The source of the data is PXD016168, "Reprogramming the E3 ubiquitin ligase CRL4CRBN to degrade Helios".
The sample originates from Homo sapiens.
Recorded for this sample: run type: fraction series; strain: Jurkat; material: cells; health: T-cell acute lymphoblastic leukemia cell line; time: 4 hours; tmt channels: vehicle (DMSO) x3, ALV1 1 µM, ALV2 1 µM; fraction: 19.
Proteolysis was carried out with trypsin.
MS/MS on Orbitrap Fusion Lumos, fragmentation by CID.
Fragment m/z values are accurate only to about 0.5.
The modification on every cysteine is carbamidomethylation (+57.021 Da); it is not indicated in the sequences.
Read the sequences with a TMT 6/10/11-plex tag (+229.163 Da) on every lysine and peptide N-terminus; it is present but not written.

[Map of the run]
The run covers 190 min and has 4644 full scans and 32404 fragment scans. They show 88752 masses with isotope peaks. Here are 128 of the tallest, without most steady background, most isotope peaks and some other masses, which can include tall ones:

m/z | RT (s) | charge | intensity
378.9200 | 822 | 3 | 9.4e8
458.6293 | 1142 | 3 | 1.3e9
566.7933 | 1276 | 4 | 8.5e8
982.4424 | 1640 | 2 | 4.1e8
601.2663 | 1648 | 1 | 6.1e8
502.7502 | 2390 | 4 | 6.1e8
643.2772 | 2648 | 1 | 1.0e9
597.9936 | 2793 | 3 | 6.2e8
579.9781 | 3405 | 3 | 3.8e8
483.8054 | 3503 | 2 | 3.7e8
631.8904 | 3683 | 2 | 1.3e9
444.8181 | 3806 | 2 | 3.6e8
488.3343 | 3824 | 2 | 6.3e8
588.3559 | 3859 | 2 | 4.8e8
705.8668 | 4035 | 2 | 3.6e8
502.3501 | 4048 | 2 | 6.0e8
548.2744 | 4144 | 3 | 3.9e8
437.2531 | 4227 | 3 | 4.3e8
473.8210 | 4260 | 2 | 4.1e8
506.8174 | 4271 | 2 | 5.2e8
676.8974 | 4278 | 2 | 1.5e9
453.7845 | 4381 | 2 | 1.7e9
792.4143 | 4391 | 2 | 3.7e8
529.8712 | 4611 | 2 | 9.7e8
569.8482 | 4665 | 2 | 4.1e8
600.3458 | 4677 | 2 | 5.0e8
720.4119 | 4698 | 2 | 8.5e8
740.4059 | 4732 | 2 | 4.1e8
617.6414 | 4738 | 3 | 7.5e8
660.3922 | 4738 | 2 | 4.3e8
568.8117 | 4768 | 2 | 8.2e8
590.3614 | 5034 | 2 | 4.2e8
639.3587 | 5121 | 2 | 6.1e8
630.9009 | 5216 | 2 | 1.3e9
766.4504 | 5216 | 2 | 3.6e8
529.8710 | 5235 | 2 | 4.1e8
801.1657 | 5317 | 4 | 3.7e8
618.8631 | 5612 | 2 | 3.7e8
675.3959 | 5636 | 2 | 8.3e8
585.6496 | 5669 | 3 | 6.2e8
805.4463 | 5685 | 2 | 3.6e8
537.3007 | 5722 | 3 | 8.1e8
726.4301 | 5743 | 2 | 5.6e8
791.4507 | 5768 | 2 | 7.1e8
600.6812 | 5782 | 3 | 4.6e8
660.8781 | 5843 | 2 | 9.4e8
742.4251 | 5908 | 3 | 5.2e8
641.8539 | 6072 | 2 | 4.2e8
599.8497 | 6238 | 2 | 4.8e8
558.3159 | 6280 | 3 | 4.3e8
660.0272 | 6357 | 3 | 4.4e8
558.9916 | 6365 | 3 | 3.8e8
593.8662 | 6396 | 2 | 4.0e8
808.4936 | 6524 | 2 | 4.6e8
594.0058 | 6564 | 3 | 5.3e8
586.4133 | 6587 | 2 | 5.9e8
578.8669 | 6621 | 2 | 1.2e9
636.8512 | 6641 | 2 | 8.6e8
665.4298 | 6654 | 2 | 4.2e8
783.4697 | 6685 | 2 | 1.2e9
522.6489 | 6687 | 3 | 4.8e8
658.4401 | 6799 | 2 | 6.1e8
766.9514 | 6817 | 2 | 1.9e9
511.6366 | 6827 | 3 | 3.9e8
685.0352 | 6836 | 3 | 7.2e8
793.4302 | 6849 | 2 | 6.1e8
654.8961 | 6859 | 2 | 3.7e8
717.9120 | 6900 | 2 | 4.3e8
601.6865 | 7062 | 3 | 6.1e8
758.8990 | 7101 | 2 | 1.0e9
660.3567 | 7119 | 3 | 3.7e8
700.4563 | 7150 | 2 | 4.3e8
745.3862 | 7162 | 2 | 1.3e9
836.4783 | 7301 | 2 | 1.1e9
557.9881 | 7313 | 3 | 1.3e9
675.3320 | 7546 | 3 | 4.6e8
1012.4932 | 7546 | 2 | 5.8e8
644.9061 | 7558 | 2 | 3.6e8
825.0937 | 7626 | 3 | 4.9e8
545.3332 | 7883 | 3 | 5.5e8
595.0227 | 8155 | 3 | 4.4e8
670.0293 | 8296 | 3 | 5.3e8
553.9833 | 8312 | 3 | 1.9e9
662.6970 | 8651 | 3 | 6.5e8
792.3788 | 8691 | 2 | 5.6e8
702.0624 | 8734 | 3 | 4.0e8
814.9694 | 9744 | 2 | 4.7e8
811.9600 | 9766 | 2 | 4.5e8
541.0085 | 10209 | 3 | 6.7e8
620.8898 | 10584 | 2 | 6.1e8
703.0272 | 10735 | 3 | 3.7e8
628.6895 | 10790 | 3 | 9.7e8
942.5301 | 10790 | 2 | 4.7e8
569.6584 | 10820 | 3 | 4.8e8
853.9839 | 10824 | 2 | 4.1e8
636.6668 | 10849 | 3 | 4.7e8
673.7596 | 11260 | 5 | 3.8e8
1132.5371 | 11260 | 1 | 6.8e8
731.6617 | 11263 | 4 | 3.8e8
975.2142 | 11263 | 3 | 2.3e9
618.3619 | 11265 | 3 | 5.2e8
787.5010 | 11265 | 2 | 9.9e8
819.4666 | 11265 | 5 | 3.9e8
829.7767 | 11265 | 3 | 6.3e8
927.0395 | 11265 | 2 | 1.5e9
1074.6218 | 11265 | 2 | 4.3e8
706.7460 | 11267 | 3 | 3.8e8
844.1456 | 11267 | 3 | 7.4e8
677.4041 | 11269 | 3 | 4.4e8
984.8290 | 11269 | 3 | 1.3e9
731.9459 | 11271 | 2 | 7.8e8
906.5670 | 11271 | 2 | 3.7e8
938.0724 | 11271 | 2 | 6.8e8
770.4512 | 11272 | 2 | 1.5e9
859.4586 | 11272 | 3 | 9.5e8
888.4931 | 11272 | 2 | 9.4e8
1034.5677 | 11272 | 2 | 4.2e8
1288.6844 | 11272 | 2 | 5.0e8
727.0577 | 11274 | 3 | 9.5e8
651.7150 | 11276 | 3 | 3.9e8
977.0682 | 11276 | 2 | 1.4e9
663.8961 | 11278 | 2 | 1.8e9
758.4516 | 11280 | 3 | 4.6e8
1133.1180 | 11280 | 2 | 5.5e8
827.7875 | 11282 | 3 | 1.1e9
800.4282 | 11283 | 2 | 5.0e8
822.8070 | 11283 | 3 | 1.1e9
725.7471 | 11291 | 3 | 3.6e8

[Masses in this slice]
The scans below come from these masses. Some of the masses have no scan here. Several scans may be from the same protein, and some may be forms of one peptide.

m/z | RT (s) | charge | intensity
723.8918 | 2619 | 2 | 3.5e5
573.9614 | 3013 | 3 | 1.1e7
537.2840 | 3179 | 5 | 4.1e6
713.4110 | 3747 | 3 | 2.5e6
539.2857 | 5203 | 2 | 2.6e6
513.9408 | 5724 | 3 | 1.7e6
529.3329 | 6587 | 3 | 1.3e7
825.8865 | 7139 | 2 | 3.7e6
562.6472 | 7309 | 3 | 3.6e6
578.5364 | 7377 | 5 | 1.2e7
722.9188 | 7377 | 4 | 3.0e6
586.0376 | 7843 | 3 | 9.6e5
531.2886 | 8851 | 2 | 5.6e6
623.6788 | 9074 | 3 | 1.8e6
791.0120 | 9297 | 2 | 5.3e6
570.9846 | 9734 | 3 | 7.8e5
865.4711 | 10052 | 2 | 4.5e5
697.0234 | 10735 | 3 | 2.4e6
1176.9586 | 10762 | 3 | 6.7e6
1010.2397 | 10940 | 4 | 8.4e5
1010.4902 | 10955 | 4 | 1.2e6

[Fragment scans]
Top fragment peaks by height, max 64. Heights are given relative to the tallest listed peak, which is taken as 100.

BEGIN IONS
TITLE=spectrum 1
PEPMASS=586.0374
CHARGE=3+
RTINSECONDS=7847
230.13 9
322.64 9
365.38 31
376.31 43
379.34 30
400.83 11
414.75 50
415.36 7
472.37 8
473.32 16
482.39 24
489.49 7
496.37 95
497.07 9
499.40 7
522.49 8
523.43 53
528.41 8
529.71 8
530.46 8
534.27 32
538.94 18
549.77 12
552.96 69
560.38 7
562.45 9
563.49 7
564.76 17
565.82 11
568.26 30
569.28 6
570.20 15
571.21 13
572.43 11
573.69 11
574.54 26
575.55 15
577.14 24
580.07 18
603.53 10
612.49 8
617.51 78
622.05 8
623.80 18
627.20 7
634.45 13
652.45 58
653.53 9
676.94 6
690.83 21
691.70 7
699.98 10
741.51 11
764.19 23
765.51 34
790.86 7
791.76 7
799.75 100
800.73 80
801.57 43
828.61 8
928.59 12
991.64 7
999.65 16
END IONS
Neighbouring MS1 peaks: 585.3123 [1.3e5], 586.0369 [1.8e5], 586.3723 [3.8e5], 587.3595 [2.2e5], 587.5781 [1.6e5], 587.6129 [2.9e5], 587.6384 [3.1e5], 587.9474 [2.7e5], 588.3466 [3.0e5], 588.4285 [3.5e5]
Best hit: KGIAYIEFK
Confidence: 99%
Annotation:
* 376.31 = y1
* 523.43 = y2
* 652.45 = y3
* 765.51 = y4
* 928.59 = y5
* 999.65 = y6
* 379.34 = b3 2+
* 828.61 = b4
* 414.75 = b4 2+
* 991.64 = b5
* 496.37 = b5 2+
* 552.96 = b6 2+
* 617.51 = b7 2+
* 690.83 = b8 2+
* 634.45 = y3-H2O
* 653.53 = y3 M+1

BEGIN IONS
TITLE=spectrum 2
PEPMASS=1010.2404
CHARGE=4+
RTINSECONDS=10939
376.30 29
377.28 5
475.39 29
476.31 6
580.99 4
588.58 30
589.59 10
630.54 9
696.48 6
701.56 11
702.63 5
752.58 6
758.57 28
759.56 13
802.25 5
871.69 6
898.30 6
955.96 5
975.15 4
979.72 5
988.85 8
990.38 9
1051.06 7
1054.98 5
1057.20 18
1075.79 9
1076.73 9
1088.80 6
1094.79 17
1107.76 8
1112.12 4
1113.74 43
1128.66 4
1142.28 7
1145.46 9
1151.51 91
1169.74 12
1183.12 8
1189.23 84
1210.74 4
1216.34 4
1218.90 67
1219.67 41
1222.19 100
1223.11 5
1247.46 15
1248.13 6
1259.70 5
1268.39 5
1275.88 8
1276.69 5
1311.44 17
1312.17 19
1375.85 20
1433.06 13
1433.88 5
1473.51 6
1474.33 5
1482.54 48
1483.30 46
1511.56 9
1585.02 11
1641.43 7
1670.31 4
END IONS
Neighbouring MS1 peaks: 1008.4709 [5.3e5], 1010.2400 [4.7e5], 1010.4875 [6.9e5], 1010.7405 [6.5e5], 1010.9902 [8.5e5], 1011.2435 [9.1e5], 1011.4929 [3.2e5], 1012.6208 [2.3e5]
Best hit: GTGCEPEEAVMIGDDCRDDVGGAQDVGM[+15.9949]LGILVK
Confidence: 90%
Annotation:
* 376.30 = y1
* 475.39 = y2
* 588.58 = y3
* 701.56 = y4
* 758.57 = y5
* 871.69 = y6
* 1075.79 = y8
* 1268.39 = y22 2+
* 1145.46 = y30 3+
* 630.54 = b10 2+
* 1218.90 = b20 2+
* 1247.46 = b21 2+
* 1311.44 = b23 2+
* 1433.06 = b25 2+
* 1482.54 = b26 2+
* 1585.02 = y14-H2O
* 377.28 = y1 M+1
* 476.31 = y2 M+1
* 589.59 = y3 M+1
* 702.63 = y4 M+1
* 759.56 = y5 M+1

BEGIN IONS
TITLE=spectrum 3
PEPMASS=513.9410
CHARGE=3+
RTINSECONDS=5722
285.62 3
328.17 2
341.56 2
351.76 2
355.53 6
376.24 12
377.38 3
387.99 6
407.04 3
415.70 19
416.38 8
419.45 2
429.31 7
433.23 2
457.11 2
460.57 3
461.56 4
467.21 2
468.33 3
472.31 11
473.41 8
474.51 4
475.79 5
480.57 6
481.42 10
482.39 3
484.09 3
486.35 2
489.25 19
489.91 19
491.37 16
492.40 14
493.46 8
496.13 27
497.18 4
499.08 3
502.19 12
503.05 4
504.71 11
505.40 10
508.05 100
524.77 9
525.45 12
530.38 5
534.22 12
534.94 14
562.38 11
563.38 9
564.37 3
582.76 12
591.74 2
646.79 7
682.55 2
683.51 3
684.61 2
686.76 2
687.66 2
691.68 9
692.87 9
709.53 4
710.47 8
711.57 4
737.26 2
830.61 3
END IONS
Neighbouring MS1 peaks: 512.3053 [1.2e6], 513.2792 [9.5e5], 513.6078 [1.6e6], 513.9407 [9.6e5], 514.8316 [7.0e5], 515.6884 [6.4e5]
Best hit: no peptide assigned

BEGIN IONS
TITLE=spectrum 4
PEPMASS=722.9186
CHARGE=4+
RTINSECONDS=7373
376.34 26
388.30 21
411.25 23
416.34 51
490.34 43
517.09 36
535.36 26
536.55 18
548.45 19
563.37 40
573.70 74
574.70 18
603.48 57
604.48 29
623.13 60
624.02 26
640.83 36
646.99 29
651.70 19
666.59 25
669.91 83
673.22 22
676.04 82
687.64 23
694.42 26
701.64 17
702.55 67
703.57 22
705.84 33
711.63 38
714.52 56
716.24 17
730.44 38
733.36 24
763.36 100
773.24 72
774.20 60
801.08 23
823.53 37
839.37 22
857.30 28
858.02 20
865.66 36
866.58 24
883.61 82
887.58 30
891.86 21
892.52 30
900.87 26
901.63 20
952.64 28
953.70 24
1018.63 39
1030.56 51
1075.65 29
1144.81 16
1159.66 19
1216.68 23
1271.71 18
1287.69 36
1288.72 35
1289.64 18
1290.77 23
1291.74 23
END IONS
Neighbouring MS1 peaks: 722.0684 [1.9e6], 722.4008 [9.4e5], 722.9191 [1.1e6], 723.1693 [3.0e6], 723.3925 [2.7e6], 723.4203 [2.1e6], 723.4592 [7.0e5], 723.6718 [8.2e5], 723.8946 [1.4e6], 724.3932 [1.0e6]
Best hit: RPHLSVILVGENPASHSYVLNK
Confidence: 99%
Annotation:
* 376.34 = y1
* 490.34 = y2
* 603.48 = y3
* 702.55 = y4
* 865.66 = y5
* 952.64 = y6
* 673.22 = y10 2+
* 733.36 = b4
* 517.09 = b7 2+
* 573.70 = b8 2+
* 623.13 = b9 2+
* 716.24 = b11 2+
* 773.24 = b12 2+
* 857.30 = b14 2+
* 900.87 = b15 2+
* 1159.66 = y8-NH3
* 651.70 = b10 2+ or y16-H2O 3+
* 604.48 = y3 M+1
* 703.57 = y4 M+1
* 866.58 = y5 M+1

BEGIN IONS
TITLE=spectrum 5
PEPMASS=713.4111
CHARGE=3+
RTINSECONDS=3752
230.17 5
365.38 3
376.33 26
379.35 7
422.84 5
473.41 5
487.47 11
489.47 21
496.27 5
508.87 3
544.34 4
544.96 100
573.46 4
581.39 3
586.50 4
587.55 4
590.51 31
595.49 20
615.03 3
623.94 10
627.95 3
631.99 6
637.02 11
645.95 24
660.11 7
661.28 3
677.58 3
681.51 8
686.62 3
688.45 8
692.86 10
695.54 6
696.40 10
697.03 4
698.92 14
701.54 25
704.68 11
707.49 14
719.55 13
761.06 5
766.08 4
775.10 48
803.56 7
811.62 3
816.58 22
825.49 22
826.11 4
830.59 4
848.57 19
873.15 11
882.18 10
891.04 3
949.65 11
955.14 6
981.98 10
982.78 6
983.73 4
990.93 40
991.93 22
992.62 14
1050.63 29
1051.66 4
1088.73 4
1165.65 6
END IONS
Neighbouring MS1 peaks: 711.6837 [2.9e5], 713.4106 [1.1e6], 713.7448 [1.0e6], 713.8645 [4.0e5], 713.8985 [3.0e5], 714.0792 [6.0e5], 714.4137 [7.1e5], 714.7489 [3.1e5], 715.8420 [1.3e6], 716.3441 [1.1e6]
Best hit: KGLSEDTTEETLK
Confidence: 99%
Annotation:
* 376.33 = y1
* 489.47 = y2
* 590.51 = y3
* 719.55 = y4
* 848.57 = y5
* 949.65 = y6
* 1050.63 = y7
* 1165.65 = y8
* 379.35 = b3 2+
* 422.84 = b4 2+
* 487.47 = b5 2+
* 1088.73 = b6
* 544.96 = b6 2+
* 595.49 = b7 2+
* 645.95 = b8 2+
* 775.10 = b10 2+
* 825.49 = b11 2+
* 882.18 = b12 2+
* 573.46 = y3-NH3
* 830.59 = y5-H2O
* 637.02 = b8-H2O 2+
* 873.15 = b12-H2O 2+
* 701.54 = y4-H2O or b9-H2O 2+
* 816.58 = b11-H2O 2+ or a4
* 707.49 = precursor-H2O 3+
* 1051.66 = y7 M+1

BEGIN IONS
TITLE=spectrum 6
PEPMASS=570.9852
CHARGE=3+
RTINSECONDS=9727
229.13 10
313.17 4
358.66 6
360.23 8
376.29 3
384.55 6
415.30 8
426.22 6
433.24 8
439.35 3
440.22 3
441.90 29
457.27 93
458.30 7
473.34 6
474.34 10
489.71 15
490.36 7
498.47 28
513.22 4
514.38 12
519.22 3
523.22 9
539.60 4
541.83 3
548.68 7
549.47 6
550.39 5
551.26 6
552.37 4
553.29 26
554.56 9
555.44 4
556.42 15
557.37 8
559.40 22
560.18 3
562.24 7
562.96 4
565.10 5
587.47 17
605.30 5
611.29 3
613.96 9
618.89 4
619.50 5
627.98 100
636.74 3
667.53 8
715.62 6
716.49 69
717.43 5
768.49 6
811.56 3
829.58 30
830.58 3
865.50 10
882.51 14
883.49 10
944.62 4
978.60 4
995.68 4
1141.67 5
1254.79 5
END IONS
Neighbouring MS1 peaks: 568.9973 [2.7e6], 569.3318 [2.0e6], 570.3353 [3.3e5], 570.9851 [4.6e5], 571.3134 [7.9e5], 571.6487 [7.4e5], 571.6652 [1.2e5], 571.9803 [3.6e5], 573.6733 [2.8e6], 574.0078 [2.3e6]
Best hit: PFLELDT[-18.0106]NLPANR
Confidence: 80%
Not ruled out: PFLELD[-18.0106]TNLPANR (10%)
The site of the modification is ambiguous.
Annotation, taking the likeliest candidate:
* 360.23 = y3
* 457.27 = y4
* 229.13 = y4 2+
* 882.51 = y8
* 441.90 = y8 2+
* 995.68 = y9
* 498.47 = y9 2+
* 474.34 = b2
* 587.47 = b3
* 716.49 = b4
* 829.58 = b5
* 415.30 = b5 2+
* 944.62 = b6
* 514.38 = b7 2+
* 1141.67 = b8
* 1254.79 = b9
* 627.98 = b9 2+
* 439.35 = y4-H2O
* 553.29 = y5-NH3
* 865.50 = y8-NH3
* 978.60 = y9-NH3
* 811.56 = b5-H2O
* 559.40 = a3
* 458.30 = y4 M+1
* 717.43 = b4 M+1
* 830.58 = b5 M+1
* 883.49 = y8 M+1

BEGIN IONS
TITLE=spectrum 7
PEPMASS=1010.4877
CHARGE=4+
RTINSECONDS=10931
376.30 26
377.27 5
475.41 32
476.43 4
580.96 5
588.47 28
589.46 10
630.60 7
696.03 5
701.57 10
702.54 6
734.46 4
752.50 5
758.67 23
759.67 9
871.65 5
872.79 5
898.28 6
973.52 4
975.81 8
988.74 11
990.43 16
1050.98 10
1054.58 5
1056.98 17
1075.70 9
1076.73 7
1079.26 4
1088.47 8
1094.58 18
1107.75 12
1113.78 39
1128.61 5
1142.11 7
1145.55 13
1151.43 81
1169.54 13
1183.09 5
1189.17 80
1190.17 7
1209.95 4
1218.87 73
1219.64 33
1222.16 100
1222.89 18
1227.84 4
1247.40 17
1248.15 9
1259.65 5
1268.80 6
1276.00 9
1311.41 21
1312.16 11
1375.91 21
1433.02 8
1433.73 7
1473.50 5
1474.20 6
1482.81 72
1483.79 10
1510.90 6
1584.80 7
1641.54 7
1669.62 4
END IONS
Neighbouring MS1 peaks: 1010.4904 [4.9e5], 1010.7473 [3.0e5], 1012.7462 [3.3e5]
Against scan 2, this peptide measures about 0.99 Da heavier. Shared peaks include scan 2's y1, y2, y3, y4, y5, y6, y8 and y22 2+.
Best hit: GTGCEPEEAVMIGDDCR[+0.9840]DDVGGAQDVGM[+15.9949]LGILVK
Confidence: 85%
Annotation:
* 376.30 = y1
* 475.41 = y2
* 588.47 = y3
* 701.57 = y4
* 758.67 = y5
* 871.65 = y6
* 1075.70 = y8
* 1268.80 = y22 2+
* 734.46 = b5
* 1259.65 = b10
* 1054.58 = b17 2+
* 1169.54 = b19 2+
* 1218.87 = b20 2+
* 1247.40 = b21 2+
* 1276.00 = b22 2+
* 1311.41 = b23 2+
* 1375.91 = b24 2+
* 1433.02 = b25 2+
* 1482.81 = b26 2+
* 1641.54 = b29 2+
* 1669.62 = b30 2+
* 377.27 = y1 M+1
* 476.43 = y2 M+1
* 589.46 = y3 M+1
* 759.67 = y5 M+1
* 1076.73 = y8 M+1

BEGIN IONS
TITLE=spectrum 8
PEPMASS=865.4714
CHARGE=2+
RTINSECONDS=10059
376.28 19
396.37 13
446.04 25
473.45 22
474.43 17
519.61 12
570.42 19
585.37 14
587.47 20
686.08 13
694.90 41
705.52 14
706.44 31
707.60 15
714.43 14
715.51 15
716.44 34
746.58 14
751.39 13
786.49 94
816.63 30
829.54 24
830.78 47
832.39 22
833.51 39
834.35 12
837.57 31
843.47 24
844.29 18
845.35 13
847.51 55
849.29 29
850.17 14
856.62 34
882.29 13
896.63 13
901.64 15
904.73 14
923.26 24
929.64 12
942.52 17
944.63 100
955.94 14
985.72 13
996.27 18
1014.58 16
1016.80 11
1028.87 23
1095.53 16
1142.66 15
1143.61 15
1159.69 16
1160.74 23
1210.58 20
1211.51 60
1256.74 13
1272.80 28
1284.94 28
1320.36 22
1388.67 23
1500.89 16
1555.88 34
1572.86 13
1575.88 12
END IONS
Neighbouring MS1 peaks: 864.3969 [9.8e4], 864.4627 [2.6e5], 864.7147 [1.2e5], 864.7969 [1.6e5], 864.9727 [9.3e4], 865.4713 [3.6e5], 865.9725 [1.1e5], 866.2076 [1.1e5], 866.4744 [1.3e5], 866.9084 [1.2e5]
Best hit: PFLELDTNLPAN[+0.9840]R
Confidence: 50%
Not ruled out: PFLELDTN[+0.9840]LPANR (45%)
The site of the modification is ambiguous.
Annotation, taking the likeliest candidate:
* 786.49 = y7
* 901.64 = y8
* 1014.58 = y9
* 1143.61 = y10
* 1256.74 = y11
* 587.47 = b3
* 716.44 = b4
* 829.54 = b5
* 944.63 = b6
* 1159.69 = b8
* 1272.80 = b9
* 1555.88 = b12
* 1142.66 = b8-NH3
* 856.62 = precursor-H2O 2+

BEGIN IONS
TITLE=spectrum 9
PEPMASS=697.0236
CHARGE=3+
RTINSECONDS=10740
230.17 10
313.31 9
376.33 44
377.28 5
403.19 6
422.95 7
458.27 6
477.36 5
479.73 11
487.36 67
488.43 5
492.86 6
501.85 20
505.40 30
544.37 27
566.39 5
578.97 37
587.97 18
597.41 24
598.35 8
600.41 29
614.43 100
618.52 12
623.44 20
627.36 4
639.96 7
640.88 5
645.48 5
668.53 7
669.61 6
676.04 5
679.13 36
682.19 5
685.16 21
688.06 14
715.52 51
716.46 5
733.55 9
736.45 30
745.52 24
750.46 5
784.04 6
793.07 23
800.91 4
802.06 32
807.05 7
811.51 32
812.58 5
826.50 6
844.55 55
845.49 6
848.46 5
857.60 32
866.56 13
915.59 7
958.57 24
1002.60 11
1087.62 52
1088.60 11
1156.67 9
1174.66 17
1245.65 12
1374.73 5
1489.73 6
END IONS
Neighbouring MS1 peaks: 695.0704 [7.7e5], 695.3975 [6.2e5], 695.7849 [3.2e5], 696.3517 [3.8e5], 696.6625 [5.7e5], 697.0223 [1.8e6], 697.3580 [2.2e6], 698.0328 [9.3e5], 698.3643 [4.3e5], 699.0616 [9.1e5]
Best hit: FGYVDFESAED[-18.0106]LEK
Confidence: 45%
Not ruled out: FGYVDFESAEDLE[-18.0106]K (35%); FGYVDFESAE[-18.0106]DLEK (10%)
The site of the modification is ambiguous.
Annotation, taking the likeliest candidate:
* 376.33 = y1
* 505.40 = y2
* 618.52 = y3
* 715.52 = y4
* 844.55 = y5
* 422.95 = y5 2+
* 915.59 = y6
* 458.27 = y6 2+
* 1002.60 = y7
* 501.85 = y7 2+
* 566.39 = y8 2+
* 639.96 = y9 2+
* 597.41 = b3
* 811.51 = b5
* 958.57 = b6
* 479.73 = b6 2+
* 1087.62 = b7
* 544.37 = b7 2+
* 1174.66 = b8
* 587.97 = b8 2+
* 1245.65 = b9
* 623.44 = b9 2+
* 1374.73 = b10
* 688.06 = b10 2+
* 736.45 = b11 2+
* 793.07 = b12 2+
* 857.60 = b13 2+
* 487.36 = y2-H2O
* 600.41 = y3-H2O
* 826.50 = y5-H2O
* 492.86 = y7-H2O 2+
* 1156.67 = b8-H2O
* 578.97 = b8-H2O 2+
* 614.43 = b9-H2O 2+
* 679.13 = b10-H2O 2+
* 784.04 = b12-H2O 2+
* 668.53 = a4
* 598.35 = b3 M+1
* 716.46 = y4 M+1
* 812.58 = b5 M+1
* 845.49 = y5 M+1
* 1088.60 = b7 M+1

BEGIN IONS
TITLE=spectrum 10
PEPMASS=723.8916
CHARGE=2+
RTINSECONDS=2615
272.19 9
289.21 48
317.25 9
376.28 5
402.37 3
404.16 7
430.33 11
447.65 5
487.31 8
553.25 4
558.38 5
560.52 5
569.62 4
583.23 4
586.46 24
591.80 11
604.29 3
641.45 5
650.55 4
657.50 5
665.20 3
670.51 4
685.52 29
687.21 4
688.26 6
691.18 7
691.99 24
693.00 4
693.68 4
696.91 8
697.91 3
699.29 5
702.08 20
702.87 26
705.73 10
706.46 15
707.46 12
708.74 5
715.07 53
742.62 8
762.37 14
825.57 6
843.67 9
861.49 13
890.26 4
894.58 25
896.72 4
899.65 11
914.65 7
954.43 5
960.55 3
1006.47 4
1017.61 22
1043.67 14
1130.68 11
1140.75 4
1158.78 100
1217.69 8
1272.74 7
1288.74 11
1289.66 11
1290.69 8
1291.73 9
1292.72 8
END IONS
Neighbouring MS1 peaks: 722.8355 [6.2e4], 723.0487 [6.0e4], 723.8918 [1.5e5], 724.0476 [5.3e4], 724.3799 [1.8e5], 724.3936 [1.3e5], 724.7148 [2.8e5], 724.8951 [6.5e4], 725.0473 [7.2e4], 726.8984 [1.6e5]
Best hit: SIGVVGTAEDNR
Confidence: 99%
Annotation:
* 289.21 = y2
* 404.16 = y3
* 604.29 = y5
* 762.37 = y7
* 861.49 = y8
* 960.55 = y9
* 1017.61 = y10
* 1130.68 = y11
* 317.25 = b1
* 430.33 = b2
* 487.31 = b3
* 586.46 = b4
* 685.52 = b5
* 742.62 = b6
* 843.67 = b7
* 914.65 = b8
* 1043.67 = b9
* 1158.78 = b10
* 1272.74 = b11
* 272.19 = y2-NH3
* 825.57 = b7-H2O
* 896.72 = b8-H2O
* 1140.75 = b10-H2O
* 402.37 = a2
* 558.38 = a4
* 657.50 = a5
* 715.07 = precursor-H2O 2+

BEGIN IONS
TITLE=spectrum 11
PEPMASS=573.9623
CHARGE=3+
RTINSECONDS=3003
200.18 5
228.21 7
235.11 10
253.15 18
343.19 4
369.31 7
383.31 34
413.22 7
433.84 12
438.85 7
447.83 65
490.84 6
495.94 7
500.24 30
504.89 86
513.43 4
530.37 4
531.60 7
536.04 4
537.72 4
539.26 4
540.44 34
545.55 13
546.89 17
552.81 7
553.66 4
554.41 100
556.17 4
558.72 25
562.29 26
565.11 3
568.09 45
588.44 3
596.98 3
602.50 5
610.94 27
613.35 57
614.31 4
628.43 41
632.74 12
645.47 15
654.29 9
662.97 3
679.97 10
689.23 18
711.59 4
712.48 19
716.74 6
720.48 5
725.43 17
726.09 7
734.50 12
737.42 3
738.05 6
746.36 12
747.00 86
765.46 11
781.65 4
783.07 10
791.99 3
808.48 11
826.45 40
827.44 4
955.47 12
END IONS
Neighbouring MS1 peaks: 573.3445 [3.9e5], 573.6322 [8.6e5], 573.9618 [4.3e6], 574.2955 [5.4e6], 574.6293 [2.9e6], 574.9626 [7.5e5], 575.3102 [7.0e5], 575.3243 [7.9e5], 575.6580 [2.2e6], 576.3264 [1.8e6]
Best hit: ALVDHENVISCPH
Confidence: 98%
Annotation:
* 253.15 = y2
* 413.22 = y3
* 500.24 = y4
* 613.35 = y5
* 712.48 = y6
* 826.45 = y7
* 955.47 = y8
* 546.89 = y9 2+
* 513.43 = b3
* 628.43 = b4
* 765.46 = b5
* 383.31 = b5 2+
* 447.83 = b6 2+
* 504.89 = b7 2+
* 554.41 = b8 2+
* 610.94 = b9 2+
* 734.50 = b11 2+
* 783.07 = b12 2+
* 235.11 = y2-H2O
* 545.55 = b8-H2O 2+
* 725.43 = b11-H2O 2+
* 654.29 = b10 2+ or y11 2+
* 568.09 = precursor-H2O 3+
* 614.31 = y5 M+1
* 827.44 = y7 M+1

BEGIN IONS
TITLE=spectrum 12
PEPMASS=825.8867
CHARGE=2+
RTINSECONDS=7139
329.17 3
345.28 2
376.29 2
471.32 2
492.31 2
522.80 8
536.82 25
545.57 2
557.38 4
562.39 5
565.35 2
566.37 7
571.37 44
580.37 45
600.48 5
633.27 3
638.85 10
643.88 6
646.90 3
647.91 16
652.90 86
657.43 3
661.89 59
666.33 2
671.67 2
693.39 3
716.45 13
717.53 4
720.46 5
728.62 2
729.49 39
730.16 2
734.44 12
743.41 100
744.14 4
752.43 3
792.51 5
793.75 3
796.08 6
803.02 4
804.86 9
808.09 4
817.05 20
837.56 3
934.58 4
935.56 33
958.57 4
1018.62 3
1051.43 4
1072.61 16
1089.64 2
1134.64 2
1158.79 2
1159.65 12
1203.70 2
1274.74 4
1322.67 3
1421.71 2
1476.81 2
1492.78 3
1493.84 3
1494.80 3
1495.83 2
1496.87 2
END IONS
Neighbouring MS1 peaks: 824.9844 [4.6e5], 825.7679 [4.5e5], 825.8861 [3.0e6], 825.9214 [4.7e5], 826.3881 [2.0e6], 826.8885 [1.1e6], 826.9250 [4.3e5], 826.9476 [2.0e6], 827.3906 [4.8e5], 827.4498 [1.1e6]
Best hit: LQEGYDHSYYF
Confidence: 99%
Annotation:
* 329.17 = y2
* 492.31 = y3
* 716.45 = y5
* 1051.43 = y8
* 471.32 = b2
* 600.48 = b3
* 657.43 = b4
* 935.56 = b6
* 1072.61 = b7
* 536.82 = b7 2+
* 1159.65 = b8
* 580.37 = b8 2+
* 1322.67 = b9
* 661.89 = b9 2+
* 743.41 = b10 2+
* 571.37 = b8-H2O 2+
* 652.90 = b9-H2O 2+
* 734.44 = b10-H2O 2+
* 792.51 = a5
* 817.05 = precursor-H2O 2+
* 717.53 = y5 M+1

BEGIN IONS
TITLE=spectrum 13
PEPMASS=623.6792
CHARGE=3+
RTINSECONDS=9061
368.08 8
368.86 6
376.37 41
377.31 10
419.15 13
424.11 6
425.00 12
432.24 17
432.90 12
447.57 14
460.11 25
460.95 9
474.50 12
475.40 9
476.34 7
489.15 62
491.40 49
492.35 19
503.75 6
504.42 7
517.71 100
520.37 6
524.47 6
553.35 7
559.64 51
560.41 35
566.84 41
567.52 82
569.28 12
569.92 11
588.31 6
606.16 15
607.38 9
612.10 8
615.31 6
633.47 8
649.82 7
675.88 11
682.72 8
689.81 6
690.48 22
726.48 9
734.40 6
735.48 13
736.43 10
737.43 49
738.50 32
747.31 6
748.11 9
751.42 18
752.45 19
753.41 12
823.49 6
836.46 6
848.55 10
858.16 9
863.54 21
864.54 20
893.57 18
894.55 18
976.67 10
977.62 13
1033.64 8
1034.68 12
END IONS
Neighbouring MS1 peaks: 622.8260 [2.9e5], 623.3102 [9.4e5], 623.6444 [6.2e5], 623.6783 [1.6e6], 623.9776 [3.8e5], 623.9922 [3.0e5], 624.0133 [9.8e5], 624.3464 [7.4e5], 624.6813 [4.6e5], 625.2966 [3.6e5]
Best hit: TYLQQIGVDMDK
Confidence: 98%
Annotation:
* 376.37 = y1
* 491.40 = y2
* 737.43 = y4
* 836.46 = y5
* 893.57 = y6
* 447.57 = y6 2+
* 503.75 = y7 2+
* 735.48 = b4
* 863.54 = b5
* 976.67 = b6
* 489.15 = b6 2+
* 1033.64 = b7
* 517.71 = b7 2+
* 566.84 = b8 2+
* 377.31 = y1 M+1
* 492.35 = y2 M+1

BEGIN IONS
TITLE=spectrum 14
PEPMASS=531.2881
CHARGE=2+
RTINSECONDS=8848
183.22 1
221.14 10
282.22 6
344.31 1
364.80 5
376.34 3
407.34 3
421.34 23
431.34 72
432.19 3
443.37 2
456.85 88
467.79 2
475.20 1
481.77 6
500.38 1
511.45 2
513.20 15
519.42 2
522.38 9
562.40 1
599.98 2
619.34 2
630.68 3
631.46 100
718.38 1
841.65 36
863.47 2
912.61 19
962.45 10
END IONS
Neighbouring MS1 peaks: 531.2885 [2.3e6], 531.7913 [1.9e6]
Best hit: NVGMPIAM
Confidence: 99%
Annotation:
* 221.14 = y2
* 431.34 = y4
* 344.31 = b1
* 443.37 = b2
* 500.38 = b3
* 631.46 = b4
* 841.65 = b6
* 912.61 = b7
* 522.38 = precursor-H2O 2+
* 432.19 = y4 M+1

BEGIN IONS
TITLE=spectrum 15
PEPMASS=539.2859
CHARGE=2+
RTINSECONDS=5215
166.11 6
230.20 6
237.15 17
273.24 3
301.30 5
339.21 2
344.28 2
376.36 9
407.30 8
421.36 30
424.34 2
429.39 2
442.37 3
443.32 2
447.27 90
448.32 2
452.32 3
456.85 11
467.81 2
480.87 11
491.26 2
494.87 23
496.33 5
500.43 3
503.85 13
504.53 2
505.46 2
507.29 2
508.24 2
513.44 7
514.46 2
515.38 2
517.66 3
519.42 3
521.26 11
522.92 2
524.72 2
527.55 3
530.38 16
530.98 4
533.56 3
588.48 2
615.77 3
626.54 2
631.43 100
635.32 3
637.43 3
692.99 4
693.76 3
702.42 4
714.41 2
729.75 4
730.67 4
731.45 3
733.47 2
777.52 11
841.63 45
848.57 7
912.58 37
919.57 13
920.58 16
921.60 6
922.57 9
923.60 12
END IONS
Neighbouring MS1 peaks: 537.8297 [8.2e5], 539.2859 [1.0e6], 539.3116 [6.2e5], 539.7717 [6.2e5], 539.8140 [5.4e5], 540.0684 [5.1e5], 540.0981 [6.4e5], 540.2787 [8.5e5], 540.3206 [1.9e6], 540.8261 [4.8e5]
Compared with scan 14, the neutral mass is about 16.00 Da heavier. The peaks in common include that scan's b1, b3, b4, b6 and b7. Shifted by that mass: scan 14's y2 to 237.15, y4 to 447.27.
Best hit: NVGMPIAM[+15.9949]
Confidence: 99%
Annotation:
* 166.11 = y1
* 237.15 = y2
* 447.27 = y4
* 635.32 = y6
* 344.28 = b1
* 500.43 = b3
* 631.43 = b4
* 841.63 = b6
* 912.58 = b7
* 530.38 = precursor-H2O 2+
* 448.32 = y4 M+1

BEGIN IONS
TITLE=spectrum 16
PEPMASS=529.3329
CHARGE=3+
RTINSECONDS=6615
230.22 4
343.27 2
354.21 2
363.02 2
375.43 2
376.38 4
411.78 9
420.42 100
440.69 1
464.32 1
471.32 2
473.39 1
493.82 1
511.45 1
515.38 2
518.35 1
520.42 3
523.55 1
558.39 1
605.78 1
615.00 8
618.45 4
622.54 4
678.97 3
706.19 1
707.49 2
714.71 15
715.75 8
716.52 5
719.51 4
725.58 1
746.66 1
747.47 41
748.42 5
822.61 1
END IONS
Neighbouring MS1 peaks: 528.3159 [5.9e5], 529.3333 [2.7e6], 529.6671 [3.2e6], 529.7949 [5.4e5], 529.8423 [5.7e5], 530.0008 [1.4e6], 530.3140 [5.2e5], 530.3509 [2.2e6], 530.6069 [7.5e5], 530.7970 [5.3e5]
Best hit: LQFEPPLRK
Confidence: 99%
Annotation:
* 376.38 = y1
* 420.42 = y5 2+
* 622.54 = y8 2+
* 471.32 = b2
* 618.45 = b3
* 747.47 = b4
* 748.42 = b4 M+1

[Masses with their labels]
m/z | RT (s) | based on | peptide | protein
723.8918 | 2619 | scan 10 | SIGVVGTAEDNR | DDT (or a close relative)
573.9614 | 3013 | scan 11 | ALVDHENVISCPH | PHGDH
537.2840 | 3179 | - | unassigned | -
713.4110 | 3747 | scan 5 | KGLSEDTTEETLK | NCL
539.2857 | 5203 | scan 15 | NVGMPIAM[+15.9949] | MTHFD2 (or a close relative)
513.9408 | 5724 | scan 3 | unassigned | -
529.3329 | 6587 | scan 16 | LQFEPPLRK | MAP4K5
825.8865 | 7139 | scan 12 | LQEGYDHSYYF | ESD
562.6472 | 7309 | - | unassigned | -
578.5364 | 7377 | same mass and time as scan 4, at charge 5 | RPHLSVILVGENPASHSYVLNK | MTHFD2
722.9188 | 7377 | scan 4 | RPHLSVILVGENPASHSYVLNK | MTHFD2
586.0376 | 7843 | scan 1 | KGIAYIEFK | NCL
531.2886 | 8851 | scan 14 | NVGMPIAM | MTHFD2 (or a close relative)
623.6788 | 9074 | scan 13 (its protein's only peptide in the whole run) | TYLQQIGVDMDK | ZMYM1 (rests on one peptide)
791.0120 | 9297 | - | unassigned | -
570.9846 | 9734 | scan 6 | PFLELDT[-18.0106]NLPANR (site uncertain) | DDT (or a close relative)
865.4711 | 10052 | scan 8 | PFLELDTNLPAN[+0.9840]R (site uncertain) | DDT (or a close relative)
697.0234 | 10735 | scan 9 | FGYVDFESAED[-18.0106]LEK (site uncertain) | NCL
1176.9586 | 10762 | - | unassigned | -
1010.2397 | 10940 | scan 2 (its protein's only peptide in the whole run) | GTGCEPEEAVMIGDDCRDDVGGAQDVGM[+15.9949]LGILVK | HDHD2 (rests on one peptide)
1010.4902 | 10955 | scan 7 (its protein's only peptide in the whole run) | GTGCEPEEAVMIGDDCR[+0.9840]DDVGGAQDVGM[+15.9949]LGILVK | HDHD2 (rests on one peptide)

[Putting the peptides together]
- Scans 1, 5 and 9: 3 peptides of Nucleolin (NCL, P19338). These scans cover residues 349-362, 429-437 and 577-589 of its 710 residues.
- Scans 4, 14 and 15: 2 peptides of Bifunctional methylenetetrahydrofolate dehydrogenase/cyclohydrolase, mitochondrial (MTHFD2, P13995). These scans cover residues 67-88 and 204-211 of its 350 residues. 1 of the peptides could also come from a close relative.
- Scans 6, 8 and 10: 2 peptides of D-dopachrome decarboxylase (DDT, P30046). These scans cover residues 2-14 and 64-75 of its 118 residues. Each could also come from a close relative.